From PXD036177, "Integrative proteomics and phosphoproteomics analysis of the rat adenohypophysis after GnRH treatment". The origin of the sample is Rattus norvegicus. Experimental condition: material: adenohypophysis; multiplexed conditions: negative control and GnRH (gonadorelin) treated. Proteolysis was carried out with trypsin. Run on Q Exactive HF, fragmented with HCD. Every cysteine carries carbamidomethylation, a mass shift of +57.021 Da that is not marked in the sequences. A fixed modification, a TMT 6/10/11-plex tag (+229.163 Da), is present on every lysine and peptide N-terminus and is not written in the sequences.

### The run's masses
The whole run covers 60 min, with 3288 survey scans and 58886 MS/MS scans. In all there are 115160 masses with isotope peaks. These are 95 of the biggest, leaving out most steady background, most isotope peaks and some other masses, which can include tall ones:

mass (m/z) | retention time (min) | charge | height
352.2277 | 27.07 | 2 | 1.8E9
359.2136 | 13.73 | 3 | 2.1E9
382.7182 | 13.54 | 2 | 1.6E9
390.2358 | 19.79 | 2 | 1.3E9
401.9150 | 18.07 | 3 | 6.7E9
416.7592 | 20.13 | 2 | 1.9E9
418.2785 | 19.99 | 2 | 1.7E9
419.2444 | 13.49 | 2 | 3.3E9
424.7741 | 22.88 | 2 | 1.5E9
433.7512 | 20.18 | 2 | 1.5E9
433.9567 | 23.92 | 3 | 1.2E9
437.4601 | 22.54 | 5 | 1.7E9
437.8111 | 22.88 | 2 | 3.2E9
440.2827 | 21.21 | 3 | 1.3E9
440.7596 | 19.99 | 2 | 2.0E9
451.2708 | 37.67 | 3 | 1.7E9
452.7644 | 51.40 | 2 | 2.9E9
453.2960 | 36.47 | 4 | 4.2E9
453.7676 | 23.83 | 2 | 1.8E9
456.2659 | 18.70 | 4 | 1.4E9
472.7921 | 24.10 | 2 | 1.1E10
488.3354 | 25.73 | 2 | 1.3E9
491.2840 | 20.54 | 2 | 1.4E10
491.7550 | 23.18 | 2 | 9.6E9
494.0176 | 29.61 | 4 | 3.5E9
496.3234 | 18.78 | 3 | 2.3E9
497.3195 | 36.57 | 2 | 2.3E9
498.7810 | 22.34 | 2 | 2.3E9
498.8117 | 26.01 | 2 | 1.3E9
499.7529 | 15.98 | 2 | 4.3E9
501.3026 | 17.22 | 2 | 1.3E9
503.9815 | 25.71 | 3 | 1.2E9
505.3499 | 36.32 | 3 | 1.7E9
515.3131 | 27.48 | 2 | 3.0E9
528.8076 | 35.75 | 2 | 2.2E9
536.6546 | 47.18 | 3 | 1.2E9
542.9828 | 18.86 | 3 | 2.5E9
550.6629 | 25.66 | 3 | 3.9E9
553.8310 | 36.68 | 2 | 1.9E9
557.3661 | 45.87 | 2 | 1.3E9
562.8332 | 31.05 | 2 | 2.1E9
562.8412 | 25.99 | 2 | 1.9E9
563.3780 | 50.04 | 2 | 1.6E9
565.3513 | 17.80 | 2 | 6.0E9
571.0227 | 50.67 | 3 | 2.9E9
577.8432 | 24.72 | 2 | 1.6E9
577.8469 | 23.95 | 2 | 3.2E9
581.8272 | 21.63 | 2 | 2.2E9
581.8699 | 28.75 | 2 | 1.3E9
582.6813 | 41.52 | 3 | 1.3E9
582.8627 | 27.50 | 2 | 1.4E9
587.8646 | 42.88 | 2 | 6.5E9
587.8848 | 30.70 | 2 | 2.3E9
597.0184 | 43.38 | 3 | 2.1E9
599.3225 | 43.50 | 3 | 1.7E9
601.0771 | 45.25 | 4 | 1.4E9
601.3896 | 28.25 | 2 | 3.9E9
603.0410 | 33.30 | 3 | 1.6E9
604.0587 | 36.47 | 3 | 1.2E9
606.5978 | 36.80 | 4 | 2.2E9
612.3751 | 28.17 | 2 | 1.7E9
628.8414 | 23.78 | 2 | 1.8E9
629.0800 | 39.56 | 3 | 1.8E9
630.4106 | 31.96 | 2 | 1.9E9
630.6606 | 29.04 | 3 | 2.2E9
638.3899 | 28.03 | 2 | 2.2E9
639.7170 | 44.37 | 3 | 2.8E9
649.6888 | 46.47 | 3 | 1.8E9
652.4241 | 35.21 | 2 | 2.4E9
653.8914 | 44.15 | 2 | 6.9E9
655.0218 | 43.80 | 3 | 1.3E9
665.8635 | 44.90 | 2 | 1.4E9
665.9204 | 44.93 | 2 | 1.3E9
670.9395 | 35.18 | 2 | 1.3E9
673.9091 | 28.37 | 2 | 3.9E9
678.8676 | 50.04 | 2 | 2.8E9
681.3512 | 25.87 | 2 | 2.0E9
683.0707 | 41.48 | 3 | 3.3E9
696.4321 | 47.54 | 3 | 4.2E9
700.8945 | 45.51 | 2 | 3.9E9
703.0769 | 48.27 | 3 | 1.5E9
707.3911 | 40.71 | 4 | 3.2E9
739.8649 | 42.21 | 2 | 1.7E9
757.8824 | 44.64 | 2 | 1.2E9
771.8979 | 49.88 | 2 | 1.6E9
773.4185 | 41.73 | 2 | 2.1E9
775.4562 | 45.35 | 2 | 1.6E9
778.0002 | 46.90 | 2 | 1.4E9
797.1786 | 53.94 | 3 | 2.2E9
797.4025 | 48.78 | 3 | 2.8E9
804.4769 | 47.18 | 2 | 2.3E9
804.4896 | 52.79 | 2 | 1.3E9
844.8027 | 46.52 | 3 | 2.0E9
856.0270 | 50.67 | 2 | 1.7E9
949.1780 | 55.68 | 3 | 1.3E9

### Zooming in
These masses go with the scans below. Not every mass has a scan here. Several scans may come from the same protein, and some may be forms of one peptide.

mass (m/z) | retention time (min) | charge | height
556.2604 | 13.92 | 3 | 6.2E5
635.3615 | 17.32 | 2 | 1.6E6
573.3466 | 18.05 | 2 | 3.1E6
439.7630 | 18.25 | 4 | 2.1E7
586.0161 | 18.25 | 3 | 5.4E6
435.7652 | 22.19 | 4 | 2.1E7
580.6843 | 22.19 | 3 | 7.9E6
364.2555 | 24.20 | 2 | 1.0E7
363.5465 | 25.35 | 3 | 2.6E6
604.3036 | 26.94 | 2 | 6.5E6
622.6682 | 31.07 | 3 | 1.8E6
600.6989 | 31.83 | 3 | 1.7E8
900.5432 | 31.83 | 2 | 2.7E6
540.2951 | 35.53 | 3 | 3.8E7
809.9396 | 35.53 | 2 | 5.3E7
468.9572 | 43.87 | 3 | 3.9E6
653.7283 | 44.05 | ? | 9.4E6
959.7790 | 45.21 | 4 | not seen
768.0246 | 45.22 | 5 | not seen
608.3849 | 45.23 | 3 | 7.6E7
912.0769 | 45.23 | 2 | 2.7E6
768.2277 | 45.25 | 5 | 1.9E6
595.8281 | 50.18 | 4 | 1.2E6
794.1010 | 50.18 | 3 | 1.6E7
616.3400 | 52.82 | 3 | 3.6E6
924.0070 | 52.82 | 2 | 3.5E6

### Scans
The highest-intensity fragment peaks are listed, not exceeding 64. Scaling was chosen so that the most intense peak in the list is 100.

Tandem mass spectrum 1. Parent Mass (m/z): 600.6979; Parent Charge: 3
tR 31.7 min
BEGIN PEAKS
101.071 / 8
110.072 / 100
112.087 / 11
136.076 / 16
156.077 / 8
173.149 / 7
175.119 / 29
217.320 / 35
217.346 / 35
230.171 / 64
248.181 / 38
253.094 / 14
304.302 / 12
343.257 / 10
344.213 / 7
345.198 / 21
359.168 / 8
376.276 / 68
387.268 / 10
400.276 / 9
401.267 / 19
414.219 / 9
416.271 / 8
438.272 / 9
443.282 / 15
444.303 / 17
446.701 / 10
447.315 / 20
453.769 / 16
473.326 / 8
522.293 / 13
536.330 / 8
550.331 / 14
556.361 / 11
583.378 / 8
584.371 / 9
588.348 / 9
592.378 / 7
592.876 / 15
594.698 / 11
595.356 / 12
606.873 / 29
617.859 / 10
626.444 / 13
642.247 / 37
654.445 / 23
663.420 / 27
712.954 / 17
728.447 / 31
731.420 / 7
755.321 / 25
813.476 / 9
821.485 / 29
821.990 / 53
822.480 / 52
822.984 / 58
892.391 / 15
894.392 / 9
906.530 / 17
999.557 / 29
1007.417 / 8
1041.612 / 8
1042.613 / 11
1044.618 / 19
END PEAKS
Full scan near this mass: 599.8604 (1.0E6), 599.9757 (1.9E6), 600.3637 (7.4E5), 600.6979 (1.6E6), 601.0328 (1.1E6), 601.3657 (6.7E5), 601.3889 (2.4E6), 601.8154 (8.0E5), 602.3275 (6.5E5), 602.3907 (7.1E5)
Peptide call: DVKPSNILVNSR
Reliability: 99%
Assigned peaks:
* 112.09 = immonium R-NH3
* 175.12 = y1
* 230.17 = intact tag
* 345.20 = b1
* 359.17 = y3-NH3
* 401.27 = b3++
* 416.27 = a2
* 550.33 = b6++
* 588.35 = y5
* 594.70 = p-H2O+++
* 606.87 = b7++
* 663.42 = b8++
* 712.95 = b9++
* 728.45 = y11++
* 999.56 = y9
Likely also present: LTPIHDHIFCCR (3+), giving b2 444.30, y4 642.25, b4 654.45, y6 892.39, b6 906.53, y7 1007.42

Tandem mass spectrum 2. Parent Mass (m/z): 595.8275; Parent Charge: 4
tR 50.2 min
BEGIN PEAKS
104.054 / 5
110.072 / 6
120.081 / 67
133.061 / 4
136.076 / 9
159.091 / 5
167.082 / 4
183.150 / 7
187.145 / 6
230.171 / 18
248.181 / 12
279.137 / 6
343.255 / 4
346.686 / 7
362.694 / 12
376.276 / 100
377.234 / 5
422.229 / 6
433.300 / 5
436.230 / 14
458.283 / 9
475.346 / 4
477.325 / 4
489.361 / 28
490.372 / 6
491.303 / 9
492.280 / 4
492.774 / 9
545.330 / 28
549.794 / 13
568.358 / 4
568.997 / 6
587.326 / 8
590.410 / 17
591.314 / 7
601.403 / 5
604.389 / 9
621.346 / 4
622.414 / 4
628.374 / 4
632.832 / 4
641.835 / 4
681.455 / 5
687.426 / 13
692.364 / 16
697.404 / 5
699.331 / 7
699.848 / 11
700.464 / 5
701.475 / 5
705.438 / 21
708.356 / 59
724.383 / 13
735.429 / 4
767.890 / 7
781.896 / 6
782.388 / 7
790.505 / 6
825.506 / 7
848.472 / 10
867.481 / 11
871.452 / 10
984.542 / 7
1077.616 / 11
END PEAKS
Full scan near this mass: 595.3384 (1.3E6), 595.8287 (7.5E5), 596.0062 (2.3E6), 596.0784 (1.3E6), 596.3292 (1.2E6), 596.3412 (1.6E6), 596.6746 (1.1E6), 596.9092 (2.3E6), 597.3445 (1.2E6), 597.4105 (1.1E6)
Peptide call: LN[Deamidated]EHFLNTTDFLDTIK
Reliability: 99%
Assigned peaks:
* 110.07 = immonium H
* 120.08 = immonium F
* 230.17 = intact tag
* 343.26 = b1
* 362.69 = b4++
* 376.28 = y1
* 436.23 = b5++
* 458.28 = b2
* 489.36 = y2
* 492.77 = b6++
* 549.79 = b7++
* 587.33 = b3
* 590.41 = y3
* 641.84 = b9-H2O++
* 687.43 = y4-H2O
* 699.85 = b10-NH3++
* 705.44 = y4
* 708.36 = b10++
* 724.38 = b4
* 781.90 = b11++
* 871.45 = b5
* 984.54 = b6

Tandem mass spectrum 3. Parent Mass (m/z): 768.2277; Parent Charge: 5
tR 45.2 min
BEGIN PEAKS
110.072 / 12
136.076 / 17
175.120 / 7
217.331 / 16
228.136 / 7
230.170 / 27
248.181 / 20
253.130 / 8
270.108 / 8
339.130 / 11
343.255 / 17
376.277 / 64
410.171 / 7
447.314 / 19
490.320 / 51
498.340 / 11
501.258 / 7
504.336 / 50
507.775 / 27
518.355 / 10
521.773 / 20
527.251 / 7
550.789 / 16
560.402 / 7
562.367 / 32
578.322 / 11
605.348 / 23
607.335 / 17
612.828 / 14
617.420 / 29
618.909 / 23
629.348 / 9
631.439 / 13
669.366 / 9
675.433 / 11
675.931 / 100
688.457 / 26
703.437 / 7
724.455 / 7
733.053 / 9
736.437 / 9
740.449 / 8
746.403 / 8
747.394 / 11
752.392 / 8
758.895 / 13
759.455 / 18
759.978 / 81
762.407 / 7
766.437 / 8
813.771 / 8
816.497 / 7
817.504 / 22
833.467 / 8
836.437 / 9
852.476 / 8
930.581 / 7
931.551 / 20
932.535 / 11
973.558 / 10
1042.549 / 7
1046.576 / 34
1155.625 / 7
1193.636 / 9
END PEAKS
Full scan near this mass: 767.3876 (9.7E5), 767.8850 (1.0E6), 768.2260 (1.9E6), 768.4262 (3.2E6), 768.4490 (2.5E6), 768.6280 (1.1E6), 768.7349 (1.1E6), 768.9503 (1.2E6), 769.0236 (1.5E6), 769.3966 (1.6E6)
Peptide call: KPTPIQLNPAPDGSAVNGTSSAETNLEALQK isolated at M+1
Reliability: 55%
Alternative assignments: KPTPIQLNPAPDGSAVN[Deamidated]GTSSAETNLEALQK (30%)
The 1 Da shift has two readings: isotope or deamidation.
Assigned peaks, taking the likeliest candidate:
* 228.14 = int. LN
* 230.17 = intact tag
* 270.11 = int. PDG
* 376.28 = y1
* 498.34 = b5++
* 504.34 = y2
* 527.25 = int. PDGSAV
* 562.37 = b6++
* 617.42 = y3
* 618.91 = b7++
* 629.35 = y9-NH3++
* 675.93 = b8++
* 688.46 = y4
* 724.46 = b9++
* 759.98 = b10++
* 817.50 = y5
* 930.58 = y6
* 973.56 = b15++

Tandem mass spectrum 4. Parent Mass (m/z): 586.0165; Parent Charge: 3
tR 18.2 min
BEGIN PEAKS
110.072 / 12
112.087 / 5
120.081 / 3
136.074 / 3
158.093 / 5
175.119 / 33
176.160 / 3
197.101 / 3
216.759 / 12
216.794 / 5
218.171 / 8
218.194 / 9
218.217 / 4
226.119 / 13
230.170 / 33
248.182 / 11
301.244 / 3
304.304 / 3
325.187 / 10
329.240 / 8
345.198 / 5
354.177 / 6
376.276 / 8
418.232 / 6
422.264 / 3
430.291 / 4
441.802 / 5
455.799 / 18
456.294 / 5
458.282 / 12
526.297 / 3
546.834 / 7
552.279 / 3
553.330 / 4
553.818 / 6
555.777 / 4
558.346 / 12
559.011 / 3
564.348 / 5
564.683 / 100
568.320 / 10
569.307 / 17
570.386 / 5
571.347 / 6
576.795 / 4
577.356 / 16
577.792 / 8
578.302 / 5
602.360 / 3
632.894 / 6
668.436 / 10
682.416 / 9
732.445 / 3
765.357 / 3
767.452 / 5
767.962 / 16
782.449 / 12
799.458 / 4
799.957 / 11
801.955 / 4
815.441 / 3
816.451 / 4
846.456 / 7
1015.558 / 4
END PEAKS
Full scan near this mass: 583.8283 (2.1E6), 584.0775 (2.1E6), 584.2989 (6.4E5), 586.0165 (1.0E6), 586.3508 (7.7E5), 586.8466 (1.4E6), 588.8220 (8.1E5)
Peptide call: VSHKPSGLVM[Oxidation]AR
Reliability: 99%
Assigned peaks:
* 110.07 = immonium H
* 112.09 = immonium R-NH3
* 158.09 = y1-NH3
* 175.12 = y1
* 197.10 = y3++
* 230.17 = intact tag
* 301.24 = a1
* 329.24 = b1
* 455.80 = b4++
* 553.33 = b3
* 564.68 = p-CH4SO+++
* 602.36 = y9++
* 632.89 = b8++
* 782.45 = y8-CH4SO
* 846.46 = y8

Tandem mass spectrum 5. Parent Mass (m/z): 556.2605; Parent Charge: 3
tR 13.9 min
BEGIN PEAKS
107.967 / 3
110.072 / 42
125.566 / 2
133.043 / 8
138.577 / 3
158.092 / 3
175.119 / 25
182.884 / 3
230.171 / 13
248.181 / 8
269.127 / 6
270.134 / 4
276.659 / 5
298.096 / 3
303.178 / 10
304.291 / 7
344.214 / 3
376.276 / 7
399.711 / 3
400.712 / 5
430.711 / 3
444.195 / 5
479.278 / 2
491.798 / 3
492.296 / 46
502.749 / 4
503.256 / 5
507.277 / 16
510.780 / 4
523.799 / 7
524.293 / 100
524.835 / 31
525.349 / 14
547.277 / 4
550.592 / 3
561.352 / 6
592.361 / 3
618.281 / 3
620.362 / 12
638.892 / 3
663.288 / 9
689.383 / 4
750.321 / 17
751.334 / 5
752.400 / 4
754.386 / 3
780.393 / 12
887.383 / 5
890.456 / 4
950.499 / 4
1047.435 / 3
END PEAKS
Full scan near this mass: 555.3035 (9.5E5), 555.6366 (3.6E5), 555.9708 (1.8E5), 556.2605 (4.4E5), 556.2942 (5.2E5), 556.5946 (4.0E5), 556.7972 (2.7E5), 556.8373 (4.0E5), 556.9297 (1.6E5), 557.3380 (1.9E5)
Peptide call: GGYLCHSCAEQR
Reliability: 99%
Assigned peaks:
* 110.07 = immonium H
* 133.04 = immonium C(cam)
* 158.09 = y1-NH3
* 175.12 = y1
* 230.17 = intact tag
* 303.18 = y2
* 344.21 = b2
* 444.20 = y7++
* 479.28 = a3
* 502.75 = b7++
* 503.26 = y4
* 507.28 = b3
* 618.28 = b9++
* 620.36 = b4
* 663.29 = y5
* 750.32 = y6
* 752.40 = a5
* 780.39 = b5
* 887.38 = y7

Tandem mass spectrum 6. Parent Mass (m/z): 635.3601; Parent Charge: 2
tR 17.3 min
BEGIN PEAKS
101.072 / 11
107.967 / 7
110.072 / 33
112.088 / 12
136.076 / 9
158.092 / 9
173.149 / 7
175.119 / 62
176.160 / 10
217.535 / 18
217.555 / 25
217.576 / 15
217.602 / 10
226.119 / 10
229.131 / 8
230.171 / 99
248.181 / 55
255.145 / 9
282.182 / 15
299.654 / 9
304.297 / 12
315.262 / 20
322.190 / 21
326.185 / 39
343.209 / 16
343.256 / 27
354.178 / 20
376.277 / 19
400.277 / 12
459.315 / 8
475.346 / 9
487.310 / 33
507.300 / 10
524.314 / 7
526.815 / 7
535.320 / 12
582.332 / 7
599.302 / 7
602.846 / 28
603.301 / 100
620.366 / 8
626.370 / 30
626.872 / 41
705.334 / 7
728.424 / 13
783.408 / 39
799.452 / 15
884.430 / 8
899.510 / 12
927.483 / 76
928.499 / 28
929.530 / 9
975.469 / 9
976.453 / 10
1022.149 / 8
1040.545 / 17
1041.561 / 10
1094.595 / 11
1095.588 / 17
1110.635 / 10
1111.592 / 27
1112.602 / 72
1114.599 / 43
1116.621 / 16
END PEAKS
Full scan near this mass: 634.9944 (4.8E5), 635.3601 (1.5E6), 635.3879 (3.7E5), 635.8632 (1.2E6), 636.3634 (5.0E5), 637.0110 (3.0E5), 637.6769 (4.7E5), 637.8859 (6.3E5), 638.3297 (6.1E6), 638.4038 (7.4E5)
Peptide call: LGSPGSAQPAR
Reliability: 99%
Assigned peaks:
* 101.07 = immonium Q
* 112.09 = immonium R-NH3
* 158.09 = y1-NH3
* 175.12 = y1
* 229.13 = y2-NH3
* 230.17 = intact tag
* 315.26 = a1
* 326.19 = y3-NH3
* 343.21 = y3
* 343.26 = b1
* 400.28 = b2
* 459.32 = a3
* 487.31 = b3
* 728.42 = b6
* 783.41 = y8
* 799.45 = b7
* 1095.59 = b10

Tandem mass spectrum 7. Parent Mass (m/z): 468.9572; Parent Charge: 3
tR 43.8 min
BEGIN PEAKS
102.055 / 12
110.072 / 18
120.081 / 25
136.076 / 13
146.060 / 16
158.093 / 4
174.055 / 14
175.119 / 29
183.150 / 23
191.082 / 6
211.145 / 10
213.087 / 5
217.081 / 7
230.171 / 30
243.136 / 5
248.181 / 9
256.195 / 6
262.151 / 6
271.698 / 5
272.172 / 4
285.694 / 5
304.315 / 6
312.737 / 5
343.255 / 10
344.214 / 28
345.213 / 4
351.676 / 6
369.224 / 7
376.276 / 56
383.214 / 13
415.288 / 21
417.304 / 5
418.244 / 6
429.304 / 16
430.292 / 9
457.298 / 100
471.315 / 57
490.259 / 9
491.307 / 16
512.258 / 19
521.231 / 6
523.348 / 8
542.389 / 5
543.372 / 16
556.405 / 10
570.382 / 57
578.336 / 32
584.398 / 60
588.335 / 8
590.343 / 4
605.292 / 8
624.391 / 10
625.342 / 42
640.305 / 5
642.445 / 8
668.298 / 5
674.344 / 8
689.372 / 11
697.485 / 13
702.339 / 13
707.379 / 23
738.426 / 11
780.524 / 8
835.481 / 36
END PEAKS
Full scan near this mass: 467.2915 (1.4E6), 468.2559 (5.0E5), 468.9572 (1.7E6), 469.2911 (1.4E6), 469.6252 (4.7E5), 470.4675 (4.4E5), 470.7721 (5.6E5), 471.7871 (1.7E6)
Peptide call: NLIPILEAHR
Reliability: 99%
Assigned peaks:
* 102.06 = immonium E
* 110.07 = immonium H
* 158.09 = y1-NH3
* 175.12 = y1
* 230.17 = intact tag
* 344.21 = b1
* 383.21 = y3
* 418.24 = y7++
* 429.30 = a2
* 457.30 = b2
* 512.26 = y4
* 542.39 = a3
* 570.38 = b3
* 625.34 = y5
* 738.43 = y6
* 780.52 = b5
* 835.48 = y7
Likely also present: LQLLESDK (3+), giving y1 376.28, b2 471.32, y2 491.31, y3 578.34, b3 584.40, b4 697.49, y4 707.38

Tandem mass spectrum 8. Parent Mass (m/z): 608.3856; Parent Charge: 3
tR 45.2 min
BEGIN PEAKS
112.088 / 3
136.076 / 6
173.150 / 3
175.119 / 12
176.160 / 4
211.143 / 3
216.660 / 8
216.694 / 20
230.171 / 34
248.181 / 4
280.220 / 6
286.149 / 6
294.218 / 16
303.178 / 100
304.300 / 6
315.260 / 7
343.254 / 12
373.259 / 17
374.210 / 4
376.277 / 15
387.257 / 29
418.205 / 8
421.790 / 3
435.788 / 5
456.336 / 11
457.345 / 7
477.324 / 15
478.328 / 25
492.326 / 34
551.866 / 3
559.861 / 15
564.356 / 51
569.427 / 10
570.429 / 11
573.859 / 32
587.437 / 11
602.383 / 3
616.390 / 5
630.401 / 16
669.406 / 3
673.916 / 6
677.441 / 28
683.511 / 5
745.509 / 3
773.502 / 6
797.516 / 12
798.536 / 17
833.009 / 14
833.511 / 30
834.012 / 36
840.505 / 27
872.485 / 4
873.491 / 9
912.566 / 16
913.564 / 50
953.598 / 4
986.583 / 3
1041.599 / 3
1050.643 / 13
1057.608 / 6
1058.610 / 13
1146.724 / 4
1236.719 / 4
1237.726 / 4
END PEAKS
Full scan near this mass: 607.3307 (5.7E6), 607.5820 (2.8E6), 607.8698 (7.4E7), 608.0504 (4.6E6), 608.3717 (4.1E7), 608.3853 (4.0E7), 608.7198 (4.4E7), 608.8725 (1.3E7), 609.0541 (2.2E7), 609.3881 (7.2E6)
Peptide call: KWPLYLSTK
Reliability: 99%
Assigned peaks:
* 136.08 = immonium Y
* 230.17 = intact tag
* 294.22 = b1++
* 374.21 = int. PLY
* 376.28 = y1
* 387.26 = b2++
* 435.79 = b3++
* 477.32 = y2
* 492.33 = b4++
* 564.36 = y3
* 573.86 = b5++
* 587.44 = b1
* 602.38 = p-H2O+++
* 630.40 = b6++
* 673.92 = b7++
* 677.44 = y4
* 745.51 = a2
* 773.50 = b2
* 840.51 = y5
* 953.60 = y6
* 1050.64 = y7
* 1146.72 = b5
* 1236.72 = y8
* 1237.73 = y8 M+1

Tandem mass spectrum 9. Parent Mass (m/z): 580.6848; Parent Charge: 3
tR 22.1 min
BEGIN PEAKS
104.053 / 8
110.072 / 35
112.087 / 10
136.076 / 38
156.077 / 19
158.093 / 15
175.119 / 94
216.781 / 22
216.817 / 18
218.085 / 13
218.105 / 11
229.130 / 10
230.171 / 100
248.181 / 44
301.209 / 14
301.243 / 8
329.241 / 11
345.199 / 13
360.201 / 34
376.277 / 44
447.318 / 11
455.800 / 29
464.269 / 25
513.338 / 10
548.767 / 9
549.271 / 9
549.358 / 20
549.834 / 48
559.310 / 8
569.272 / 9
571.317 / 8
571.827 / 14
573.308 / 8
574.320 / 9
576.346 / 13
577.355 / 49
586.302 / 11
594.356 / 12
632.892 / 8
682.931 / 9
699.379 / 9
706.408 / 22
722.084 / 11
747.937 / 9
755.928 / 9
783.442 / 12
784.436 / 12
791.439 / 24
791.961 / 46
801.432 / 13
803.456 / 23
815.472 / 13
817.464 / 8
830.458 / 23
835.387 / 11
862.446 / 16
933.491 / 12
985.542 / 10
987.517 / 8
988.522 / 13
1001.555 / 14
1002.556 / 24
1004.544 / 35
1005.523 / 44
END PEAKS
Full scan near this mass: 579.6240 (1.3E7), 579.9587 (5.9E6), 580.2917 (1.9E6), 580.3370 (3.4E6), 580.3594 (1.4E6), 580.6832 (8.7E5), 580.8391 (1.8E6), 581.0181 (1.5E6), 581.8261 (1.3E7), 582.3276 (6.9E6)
Relative to scan 4, the neutral mass is about 16.00 Da lighter. The peaks in common include that scan's b1, b4++, b8++ and y1. Moved by the same mass, divided by the ion's charge: scan 4's y8 to 830.46, y9++ to 594.36.
Peptide call: VSHKPSGLVMAR
Reliability: 99%
Assigned peaks:
* 104.05 = immonium M
* 110.07 = immonium H
* 112.09 = immonium R-NH3
* 158.09 = y1-NH3
* 175.12 = y1
* 229.13 = y2-NH3
* 230.17 = intact tag
* 301.24 = a1
* 329.24 = b1
* 455.80 = b4++
* 576.35 = b7++
* 594.36 = y9++
* 632.89 = b8++
* 706.41 = y11++
* 747.94 = b10++
* 830.46 = y8

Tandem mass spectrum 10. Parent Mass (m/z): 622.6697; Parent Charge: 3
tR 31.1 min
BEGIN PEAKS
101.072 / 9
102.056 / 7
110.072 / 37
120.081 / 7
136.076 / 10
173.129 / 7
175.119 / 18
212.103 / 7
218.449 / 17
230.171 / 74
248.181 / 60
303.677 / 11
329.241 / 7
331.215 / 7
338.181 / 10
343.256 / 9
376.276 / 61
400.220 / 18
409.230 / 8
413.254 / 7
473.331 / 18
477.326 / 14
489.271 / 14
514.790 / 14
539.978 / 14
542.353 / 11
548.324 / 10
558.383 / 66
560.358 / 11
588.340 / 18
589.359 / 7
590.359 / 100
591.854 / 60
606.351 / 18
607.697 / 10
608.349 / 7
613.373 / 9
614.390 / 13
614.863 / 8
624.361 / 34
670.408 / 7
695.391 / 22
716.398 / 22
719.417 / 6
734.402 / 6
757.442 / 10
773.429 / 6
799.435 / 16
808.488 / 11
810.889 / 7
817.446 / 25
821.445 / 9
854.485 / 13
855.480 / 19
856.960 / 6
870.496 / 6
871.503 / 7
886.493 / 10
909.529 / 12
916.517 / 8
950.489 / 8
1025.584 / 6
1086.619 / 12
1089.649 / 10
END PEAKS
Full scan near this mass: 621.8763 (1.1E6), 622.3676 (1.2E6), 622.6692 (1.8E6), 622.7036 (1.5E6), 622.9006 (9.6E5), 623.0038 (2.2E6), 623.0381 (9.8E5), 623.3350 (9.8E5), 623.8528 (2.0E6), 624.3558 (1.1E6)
Peptide call: unidentified

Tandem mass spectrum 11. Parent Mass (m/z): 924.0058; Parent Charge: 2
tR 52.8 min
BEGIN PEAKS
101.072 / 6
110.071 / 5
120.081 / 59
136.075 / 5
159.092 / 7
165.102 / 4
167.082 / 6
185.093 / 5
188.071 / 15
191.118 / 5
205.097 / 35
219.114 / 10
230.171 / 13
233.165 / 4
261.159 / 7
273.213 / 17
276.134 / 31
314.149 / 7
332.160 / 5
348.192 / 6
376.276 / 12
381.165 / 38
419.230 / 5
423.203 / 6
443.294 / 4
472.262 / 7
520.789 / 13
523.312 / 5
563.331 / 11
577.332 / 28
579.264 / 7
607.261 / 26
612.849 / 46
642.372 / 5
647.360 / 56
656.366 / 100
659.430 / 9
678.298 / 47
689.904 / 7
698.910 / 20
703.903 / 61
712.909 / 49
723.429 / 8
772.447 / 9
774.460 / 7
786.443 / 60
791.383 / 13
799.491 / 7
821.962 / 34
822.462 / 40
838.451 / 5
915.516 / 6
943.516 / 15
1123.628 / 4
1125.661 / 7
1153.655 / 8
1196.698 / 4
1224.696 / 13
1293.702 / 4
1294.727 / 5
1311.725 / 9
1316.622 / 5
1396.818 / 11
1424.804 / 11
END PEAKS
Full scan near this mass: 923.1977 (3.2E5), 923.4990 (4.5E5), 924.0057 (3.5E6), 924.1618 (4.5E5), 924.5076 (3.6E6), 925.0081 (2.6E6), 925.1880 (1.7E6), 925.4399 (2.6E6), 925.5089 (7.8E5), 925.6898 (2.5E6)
Peptide call: GRPTSTNPIASIFAW
Reliability: 99%
Assigned peaks:
* 120.08 = immonium F
* 159.09 = immonium W
* 191.12 = int. FA-CO
* 205.10 = y1
* 219.11 = int. FA
* 230.17 = intact tag
* 233.17 = int. IF-CO
* 261.16 = int. IF
* 276.13 = y2
* 348.19 = int. SIF
* 419.23 = int. ASIF
* 423.20 = y3
* 443.29 = b2
* 472.26 = b7++
* 520.79 = b8++
* 577.33 = b9++
* 612.85 = b10++
* 647.36 = b11-H2O++
* 656.37 = b11++
* 703.90 = b12-H2O++
* 712.91 = b12++
* 786.44 = b13++
* 821.96 = b14++
* 822.46 = b14++ M+1
* 943.52 = b7
* 1125.66 = a9
* 1153.66 = b9
* 1196.70 = a10
* 1224.70 = b10
* 1311.73 = b11
* 1396.82 = a12
* 1424.80 = b12

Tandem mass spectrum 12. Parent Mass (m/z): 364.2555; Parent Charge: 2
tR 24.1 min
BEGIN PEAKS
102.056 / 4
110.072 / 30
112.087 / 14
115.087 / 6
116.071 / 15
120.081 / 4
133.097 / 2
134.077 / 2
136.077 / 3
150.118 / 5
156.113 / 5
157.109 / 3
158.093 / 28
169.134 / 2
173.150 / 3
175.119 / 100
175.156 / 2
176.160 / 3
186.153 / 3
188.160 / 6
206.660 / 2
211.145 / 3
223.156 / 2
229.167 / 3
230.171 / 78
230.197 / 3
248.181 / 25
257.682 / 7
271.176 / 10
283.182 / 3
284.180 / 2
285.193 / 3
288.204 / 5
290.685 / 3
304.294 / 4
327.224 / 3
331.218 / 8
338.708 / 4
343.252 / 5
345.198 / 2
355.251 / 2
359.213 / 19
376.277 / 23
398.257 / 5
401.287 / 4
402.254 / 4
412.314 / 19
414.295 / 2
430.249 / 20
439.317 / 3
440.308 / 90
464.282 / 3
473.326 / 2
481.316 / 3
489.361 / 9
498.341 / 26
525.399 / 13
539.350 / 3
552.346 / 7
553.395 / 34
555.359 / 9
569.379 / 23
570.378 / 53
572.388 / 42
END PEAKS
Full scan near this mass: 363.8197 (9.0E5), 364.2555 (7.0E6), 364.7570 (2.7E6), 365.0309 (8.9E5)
Peptide call: no reliable match

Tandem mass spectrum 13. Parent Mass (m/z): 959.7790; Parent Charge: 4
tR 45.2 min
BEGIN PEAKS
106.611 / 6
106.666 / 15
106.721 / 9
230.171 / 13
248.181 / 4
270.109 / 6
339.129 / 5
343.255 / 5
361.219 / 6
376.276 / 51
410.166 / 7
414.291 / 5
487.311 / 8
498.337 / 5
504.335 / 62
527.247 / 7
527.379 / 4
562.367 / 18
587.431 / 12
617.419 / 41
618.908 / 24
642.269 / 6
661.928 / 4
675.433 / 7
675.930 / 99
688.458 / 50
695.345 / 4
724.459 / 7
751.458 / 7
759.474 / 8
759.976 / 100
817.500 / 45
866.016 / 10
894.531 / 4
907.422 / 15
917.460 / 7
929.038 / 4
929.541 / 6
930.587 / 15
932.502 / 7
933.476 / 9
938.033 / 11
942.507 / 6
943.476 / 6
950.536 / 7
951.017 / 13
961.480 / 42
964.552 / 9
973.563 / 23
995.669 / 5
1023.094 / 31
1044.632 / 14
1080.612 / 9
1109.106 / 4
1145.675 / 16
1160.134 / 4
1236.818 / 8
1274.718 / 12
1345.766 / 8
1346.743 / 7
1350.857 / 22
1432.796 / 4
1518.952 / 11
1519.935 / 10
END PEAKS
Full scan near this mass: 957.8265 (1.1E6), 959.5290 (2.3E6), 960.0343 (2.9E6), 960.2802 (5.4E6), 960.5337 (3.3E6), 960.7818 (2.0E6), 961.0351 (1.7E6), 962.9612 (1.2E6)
Peptide call: KPTPIQLNPAPDGSAVNGTSSAETNLEALQK
Reliability: 99%
Assigned peaks:
* 230.17 = intact tag
* 270.11 = int. PDG
* 376.28 = y1
* 487.31 = y2-NH3
* 498.34 = b5++
* 504.34 = y2
* 527.25 = int. PDGSAV
* 562.37 = b6++
* 587.43 = b1
* 617.42 = y3
* 618.91 = b7++
* 675.93 = b8++
* 688.46 = y4
* 724.46 = b9++
* 751.46 = b10-NH3++
* 759.98 = b10++
* 817.50 = y5
* 866.02 = b12++
* 894.53 = b13++
* 929.04 = b14-H2O++
* 929.54 = b14-H2O++ M+1
* 930.59 = y6
* 964.55 = b15-H2O++
* 973.56 = b15++
* 995.67 = b5
* 1023.09 = b16++
* 1044.63 = y7
* 1145.68 = y8
* 1236.82 = b7
* 1274.72 = y9
* 1345.77 = y10
* 1350.86 = b8
* 1432.80 = y11
* 1518.95 = b10

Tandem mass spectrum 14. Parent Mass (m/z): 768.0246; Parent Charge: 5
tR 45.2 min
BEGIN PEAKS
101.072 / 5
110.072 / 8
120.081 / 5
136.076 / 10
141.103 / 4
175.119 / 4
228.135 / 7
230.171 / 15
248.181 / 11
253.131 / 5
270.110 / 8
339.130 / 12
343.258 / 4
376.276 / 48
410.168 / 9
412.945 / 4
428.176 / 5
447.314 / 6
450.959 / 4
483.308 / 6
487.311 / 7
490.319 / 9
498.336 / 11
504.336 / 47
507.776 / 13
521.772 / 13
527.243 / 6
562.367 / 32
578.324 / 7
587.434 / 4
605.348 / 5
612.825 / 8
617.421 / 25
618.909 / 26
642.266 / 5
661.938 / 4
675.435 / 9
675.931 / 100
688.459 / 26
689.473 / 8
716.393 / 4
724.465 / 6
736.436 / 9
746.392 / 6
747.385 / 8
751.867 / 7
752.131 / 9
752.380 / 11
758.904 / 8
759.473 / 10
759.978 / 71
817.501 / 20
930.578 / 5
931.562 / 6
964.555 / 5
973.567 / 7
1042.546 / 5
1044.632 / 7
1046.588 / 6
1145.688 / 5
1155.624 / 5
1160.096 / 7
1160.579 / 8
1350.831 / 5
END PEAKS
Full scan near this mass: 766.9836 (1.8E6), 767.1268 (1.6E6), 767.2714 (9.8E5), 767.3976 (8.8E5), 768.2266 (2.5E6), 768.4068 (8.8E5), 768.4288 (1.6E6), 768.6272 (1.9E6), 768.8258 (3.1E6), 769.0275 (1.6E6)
Same neutral mass as scan 13, in a different charge state and at about the same time. Shared peaks include that scan's y1, y2, y3, y4, y5, y6, y7 and y8.
Peptide call: KPTPIQLNPAPDGSAVNGTSSAETNLEALQK
Reliability: 99%
Assigned peaks:
* 101.07 = immonium Q
* 228.14 = int. LN
* 230.17 = intact tag
* 270.11 = int. PDG
* 376.28 = y1
* 487.31 = y2-NH3
* 498.34 = b5++
* 504.34 = y2
* 562.37 = b6++
* 587.43 = b1
* 617.42 = y3
* 618.91 = b7++
* 675.93 = b8++
* 688.46 = y4
* 724.47 = b9++
* 759.98 = b10++
* 817.50 = y5
* 930.58 = y6
* 964.56 = b15-H2O++
* 973.57 = b15++
* 1044.63 = y7
* 1145.69 = y8

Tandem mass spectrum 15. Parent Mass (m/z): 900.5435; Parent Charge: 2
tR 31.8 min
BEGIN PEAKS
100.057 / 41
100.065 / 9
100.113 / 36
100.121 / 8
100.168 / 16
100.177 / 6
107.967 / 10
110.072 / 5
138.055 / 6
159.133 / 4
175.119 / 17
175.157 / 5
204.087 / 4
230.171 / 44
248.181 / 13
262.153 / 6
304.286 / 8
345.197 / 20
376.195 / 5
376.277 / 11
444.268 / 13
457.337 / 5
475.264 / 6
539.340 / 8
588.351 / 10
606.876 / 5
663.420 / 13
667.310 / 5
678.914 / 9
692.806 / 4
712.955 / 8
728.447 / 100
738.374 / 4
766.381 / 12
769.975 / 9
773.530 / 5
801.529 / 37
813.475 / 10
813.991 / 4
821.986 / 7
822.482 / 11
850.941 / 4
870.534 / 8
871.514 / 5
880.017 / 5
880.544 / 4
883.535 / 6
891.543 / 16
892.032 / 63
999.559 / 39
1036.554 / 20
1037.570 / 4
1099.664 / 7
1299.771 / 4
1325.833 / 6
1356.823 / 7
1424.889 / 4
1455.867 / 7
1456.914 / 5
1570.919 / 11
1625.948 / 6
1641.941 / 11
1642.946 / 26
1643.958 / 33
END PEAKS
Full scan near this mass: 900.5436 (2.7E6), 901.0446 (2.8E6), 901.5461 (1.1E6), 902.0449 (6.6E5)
Same neutral mass as scan 1, in a different charge state and at about the same time. Shared peaks include scan 1's b1, b7++, b8++, b9++, y1, y5, y9 and y11++.
Peptide call: DVKPSNILVNSR
Reliability: 99%
Assigned peaks:
* 175.12 = y1
* 230.17 = intact tag
* 262.15 = y2
* 345.20 = b1
* 376.20 = y3
* 444.27 = b2
* 457.34 = int. VK
* 475.26 = y4
* 588.35 = y5
* 606.88 = b7++
* 663.42 = b8++
* 678.91 = y10++
* 712.96 = b9++
* 728.45 = y11++
* 769.98 = b10++
* 773.53 = a3
* 801.53 = b3
* 813.48 = b11++
* 891.54 = p-H2O++
* 892.03 = p-NH3++
* 999.56 = y9
* 1099.66 = b6
* 1325.83 = b8
* 1356.82 = y10
* 1424.89 = b9
* 1455.87 = y11
* 1625.95 = b11

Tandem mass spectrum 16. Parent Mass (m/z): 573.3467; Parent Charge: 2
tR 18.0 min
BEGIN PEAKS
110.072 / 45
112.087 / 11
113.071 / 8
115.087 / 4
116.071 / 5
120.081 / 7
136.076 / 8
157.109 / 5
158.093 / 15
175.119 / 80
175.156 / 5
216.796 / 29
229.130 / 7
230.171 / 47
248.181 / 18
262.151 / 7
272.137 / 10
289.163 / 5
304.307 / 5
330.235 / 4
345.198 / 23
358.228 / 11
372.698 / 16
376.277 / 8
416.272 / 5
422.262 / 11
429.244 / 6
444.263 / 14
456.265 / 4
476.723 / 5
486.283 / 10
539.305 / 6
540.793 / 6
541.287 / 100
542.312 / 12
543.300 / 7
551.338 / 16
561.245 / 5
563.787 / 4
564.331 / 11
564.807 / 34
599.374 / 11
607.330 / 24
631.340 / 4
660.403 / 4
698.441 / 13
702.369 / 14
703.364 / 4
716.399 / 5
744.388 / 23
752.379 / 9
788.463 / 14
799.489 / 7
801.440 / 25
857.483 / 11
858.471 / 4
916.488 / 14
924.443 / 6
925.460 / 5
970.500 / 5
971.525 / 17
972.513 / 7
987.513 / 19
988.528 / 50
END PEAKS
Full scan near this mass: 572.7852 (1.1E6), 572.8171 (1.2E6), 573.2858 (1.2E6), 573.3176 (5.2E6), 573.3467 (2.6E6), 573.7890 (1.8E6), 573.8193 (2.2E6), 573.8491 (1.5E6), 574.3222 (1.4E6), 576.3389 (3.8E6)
Peptide call: QQLVTTAR
Reliability: 99%
Assigned peaks:
* 112.09 = immonium R-NH3
* 157.11 = y1-H2O
* 158.09 = y1-NH3
* 175.12 = y1
* 229.13 = y2-NH3
* 230.17 = intact tag
* 330.24 = a1
* 358.23 = b1
* 486.28 = b2
* 599.37 = b3
* 660.40 = y6
* 698.44 = b4
* 788.46 = y7
* 799.49 = b5

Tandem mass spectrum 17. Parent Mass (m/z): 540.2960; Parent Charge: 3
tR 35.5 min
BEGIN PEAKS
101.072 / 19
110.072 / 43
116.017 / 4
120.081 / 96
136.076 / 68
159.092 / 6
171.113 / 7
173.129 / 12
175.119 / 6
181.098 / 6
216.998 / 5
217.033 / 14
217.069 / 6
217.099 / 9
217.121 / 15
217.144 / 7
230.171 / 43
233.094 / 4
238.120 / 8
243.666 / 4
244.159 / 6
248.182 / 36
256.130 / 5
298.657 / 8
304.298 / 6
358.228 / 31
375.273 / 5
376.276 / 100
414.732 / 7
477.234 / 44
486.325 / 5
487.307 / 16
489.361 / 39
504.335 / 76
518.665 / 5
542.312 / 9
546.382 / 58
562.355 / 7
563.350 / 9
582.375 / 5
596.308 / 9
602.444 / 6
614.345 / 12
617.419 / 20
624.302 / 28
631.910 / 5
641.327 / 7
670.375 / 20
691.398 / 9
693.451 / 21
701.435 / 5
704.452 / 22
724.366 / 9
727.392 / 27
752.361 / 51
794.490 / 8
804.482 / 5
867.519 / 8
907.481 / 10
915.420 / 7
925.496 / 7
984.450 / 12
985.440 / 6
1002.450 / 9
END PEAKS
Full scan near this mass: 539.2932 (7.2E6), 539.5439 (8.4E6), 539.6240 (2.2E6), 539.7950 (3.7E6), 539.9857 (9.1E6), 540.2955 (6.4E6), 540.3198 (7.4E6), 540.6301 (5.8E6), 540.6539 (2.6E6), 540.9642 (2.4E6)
Peptide call: SCFQYSIQK
Reliability: 99%
Assigned peaks:
* 101.07 = immonium Q
* 120.08 = immonium F
* 136.08 = immonium Y
* 230.17 = intact tag
* 244.16 = y2-NH3++
* 376.28 = y1
* 477.23 = b2
* 486.33 = y2-H2O
* 487.31 = y2-NH3
* 504.34 = y2
* 596.31 = a3
* 617.42 = y3
* 624.30 = b3
* 704.45 = y4
* 724.37 = a4
* 752.36 = b4
* 867.52 = y5
* 915.42 = b5
* 984.45 = b6-H2O
* 1002.45 = b6

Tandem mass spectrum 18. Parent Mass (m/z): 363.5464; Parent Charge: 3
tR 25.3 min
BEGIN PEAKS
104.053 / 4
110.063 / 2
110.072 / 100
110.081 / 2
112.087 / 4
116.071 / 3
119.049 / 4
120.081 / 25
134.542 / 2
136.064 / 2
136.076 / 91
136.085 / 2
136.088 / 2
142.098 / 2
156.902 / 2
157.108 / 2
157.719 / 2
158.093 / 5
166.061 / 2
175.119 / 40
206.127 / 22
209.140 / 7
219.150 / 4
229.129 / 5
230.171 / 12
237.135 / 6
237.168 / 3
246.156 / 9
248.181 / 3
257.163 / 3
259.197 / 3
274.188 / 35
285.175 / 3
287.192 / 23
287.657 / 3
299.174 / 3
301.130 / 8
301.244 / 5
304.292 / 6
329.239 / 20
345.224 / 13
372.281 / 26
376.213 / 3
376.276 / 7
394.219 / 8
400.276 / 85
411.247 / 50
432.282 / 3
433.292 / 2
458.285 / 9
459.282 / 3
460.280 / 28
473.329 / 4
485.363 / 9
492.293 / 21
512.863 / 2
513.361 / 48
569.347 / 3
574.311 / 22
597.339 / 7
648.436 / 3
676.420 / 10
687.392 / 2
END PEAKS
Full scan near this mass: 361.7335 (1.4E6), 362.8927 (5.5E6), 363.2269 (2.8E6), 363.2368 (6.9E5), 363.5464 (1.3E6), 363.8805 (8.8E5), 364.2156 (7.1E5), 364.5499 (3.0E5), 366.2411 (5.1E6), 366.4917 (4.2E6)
Peptide call: VMHFVAR
Reliability: 80%
Assigned peaks:
* 104.05 = immonium M
* 110.07 = immonium H
* 112.09 = immonium R-NH3
* 120.08 = immonium F
* 157.11 = y1-H2O
* 158.09 = y1-NH3
* 175.12 = y1
* 229.13 = y2-NH3
* 230.17 = intact tag
* 246.16 = y2
* 299.17 = b3++
* 301.24 = a1
* 329.24 = b1
* 345.22 = y3
* 432.28 = a2
* 460.28 = b2
* 492.29 = y4
* 569.35 = a3
* 597.34 = b3

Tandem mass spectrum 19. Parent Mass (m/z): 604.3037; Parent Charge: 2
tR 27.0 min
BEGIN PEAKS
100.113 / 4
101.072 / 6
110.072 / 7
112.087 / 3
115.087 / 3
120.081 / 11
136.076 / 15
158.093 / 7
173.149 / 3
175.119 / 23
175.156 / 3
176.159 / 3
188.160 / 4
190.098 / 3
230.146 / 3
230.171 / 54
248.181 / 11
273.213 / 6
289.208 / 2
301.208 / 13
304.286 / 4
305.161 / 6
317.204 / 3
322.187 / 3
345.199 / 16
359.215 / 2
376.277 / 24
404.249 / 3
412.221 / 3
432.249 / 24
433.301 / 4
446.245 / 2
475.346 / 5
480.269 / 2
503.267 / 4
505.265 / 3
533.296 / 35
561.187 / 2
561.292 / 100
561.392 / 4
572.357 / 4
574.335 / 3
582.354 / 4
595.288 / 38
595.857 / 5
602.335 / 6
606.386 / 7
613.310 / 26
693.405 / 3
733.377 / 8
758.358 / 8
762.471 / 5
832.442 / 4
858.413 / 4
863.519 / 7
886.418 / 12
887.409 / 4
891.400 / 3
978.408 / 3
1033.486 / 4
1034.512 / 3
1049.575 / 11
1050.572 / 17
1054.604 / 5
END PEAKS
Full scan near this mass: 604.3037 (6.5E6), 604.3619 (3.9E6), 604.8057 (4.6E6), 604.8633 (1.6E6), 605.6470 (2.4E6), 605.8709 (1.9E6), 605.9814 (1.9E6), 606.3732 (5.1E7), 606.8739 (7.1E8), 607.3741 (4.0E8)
Peptide call: SYDYQFR
Reliability: 99%
Assigned peaks:
* 101.07 = immonium Q
* 112.09 = immonium R-NH3
* 120.08 = immonium F
* 136.08 = immonium Y
* 158.09 = y1-NH3
* 175.12 = y1
* 230.17 = intact tag
* 289.21 = a1
* 305.16 = y2-NH3
* 317.20 = b1
* 322.19 = y2
* 480.27 = b2
* 595.29 = b3
* 613.31 = y4
* 758.36 = b4
* 886.42 = b5
* 891.40 = y6
* 1033.49 = b6

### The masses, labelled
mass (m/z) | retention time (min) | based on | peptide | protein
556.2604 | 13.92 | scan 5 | GGYLCHSCAEQR | Fbh1
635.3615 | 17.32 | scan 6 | LGSPGSAQPAR | Fbh1
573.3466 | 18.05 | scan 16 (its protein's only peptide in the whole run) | QQLVTTAR | Helz (rests on one peptide)
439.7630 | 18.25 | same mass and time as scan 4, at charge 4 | VSHKPSGLVM[Oxidation]AR | Map2k1
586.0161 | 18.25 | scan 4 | VSHKPSGLVM[Oxidation]AR | Map2k1
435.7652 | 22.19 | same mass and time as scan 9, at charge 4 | VSHKPSGLVMAR | Map2k1
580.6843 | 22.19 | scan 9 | VSHKPSGLVMAR | Map2k1
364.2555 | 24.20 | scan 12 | unlabelled | -
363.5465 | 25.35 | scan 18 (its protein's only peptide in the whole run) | VMHFVAR (uncertain) | Mageh1, if the peptide is right (rests on one peptide)
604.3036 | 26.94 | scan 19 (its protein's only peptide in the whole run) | SYDYQFR | Wdtc1 (rests on one peptide)
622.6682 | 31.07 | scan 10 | unlabelled | -
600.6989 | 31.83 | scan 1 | DVKPSNILVNSR | Map2k1 (or a close relative)
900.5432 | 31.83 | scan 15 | DVKPSNILVNSR | Map2k1 (or a close relative)
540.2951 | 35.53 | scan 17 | SCFQYSIQK | Idh2
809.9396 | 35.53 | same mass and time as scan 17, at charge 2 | SCFQYSIQK | Idh2
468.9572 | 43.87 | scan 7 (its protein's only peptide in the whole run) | NLIPILEAHR | Dock6 (rests on one peptide)
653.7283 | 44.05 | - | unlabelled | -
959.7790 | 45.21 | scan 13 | KPTPIQLNPAPDGSAVNGTSSAETNLEALQK | Map2k1
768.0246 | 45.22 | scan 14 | KPTPIQLNPAPDGSAVNGTSSAETNLEALQK | Map2k1
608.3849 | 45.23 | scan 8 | KWPLYLSTK | Idh2
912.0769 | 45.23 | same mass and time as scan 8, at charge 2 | KWPLYLSTK | Idh2
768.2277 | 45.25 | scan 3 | KPTPIQLNPAPDGSAVNGTSSAETNLEALQK isolated at M+1 (uncertain) | Map2k1
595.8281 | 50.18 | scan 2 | LN[Deamidated]EHFLNTTDFLDTIK | Idh2
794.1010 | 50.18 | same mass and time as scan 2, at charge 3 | LN[Deamidated]EHFLNTTDFLDTIK | Idh2
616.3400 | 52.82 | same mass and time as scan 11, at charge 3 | GRPTSTNPIASIFAW | Idh2
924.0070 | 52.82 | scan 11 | GRPTSTNPIASIFAW | Idh2

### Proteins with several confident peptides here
- Scans 1, 3, 4, 9, 13, 14 and 15: 3 peptides of Dual specificity mitogen-activated protein kinase kinase 1 (Map2k1, Q01986). These scans cover residues 5-35, 85-96 and 190-201 of its 393 residues. 1 of the peptides could also come from a close relative.
- Scans 2, 8, 11 and 17: 4 peptides of Isocitrate dehydrogenase [NADP], mitochondrial (Idh2, P56574). These scans cover residues 234-251, 361-375 and 427-442 of its 452 residues.
- Scans 5 and 6: 2 peptides of F-box DNA helicase 1 (Fbh1, A6JLR6). These scans cover residues 113-123 and 994-1005 of its 1042 residues.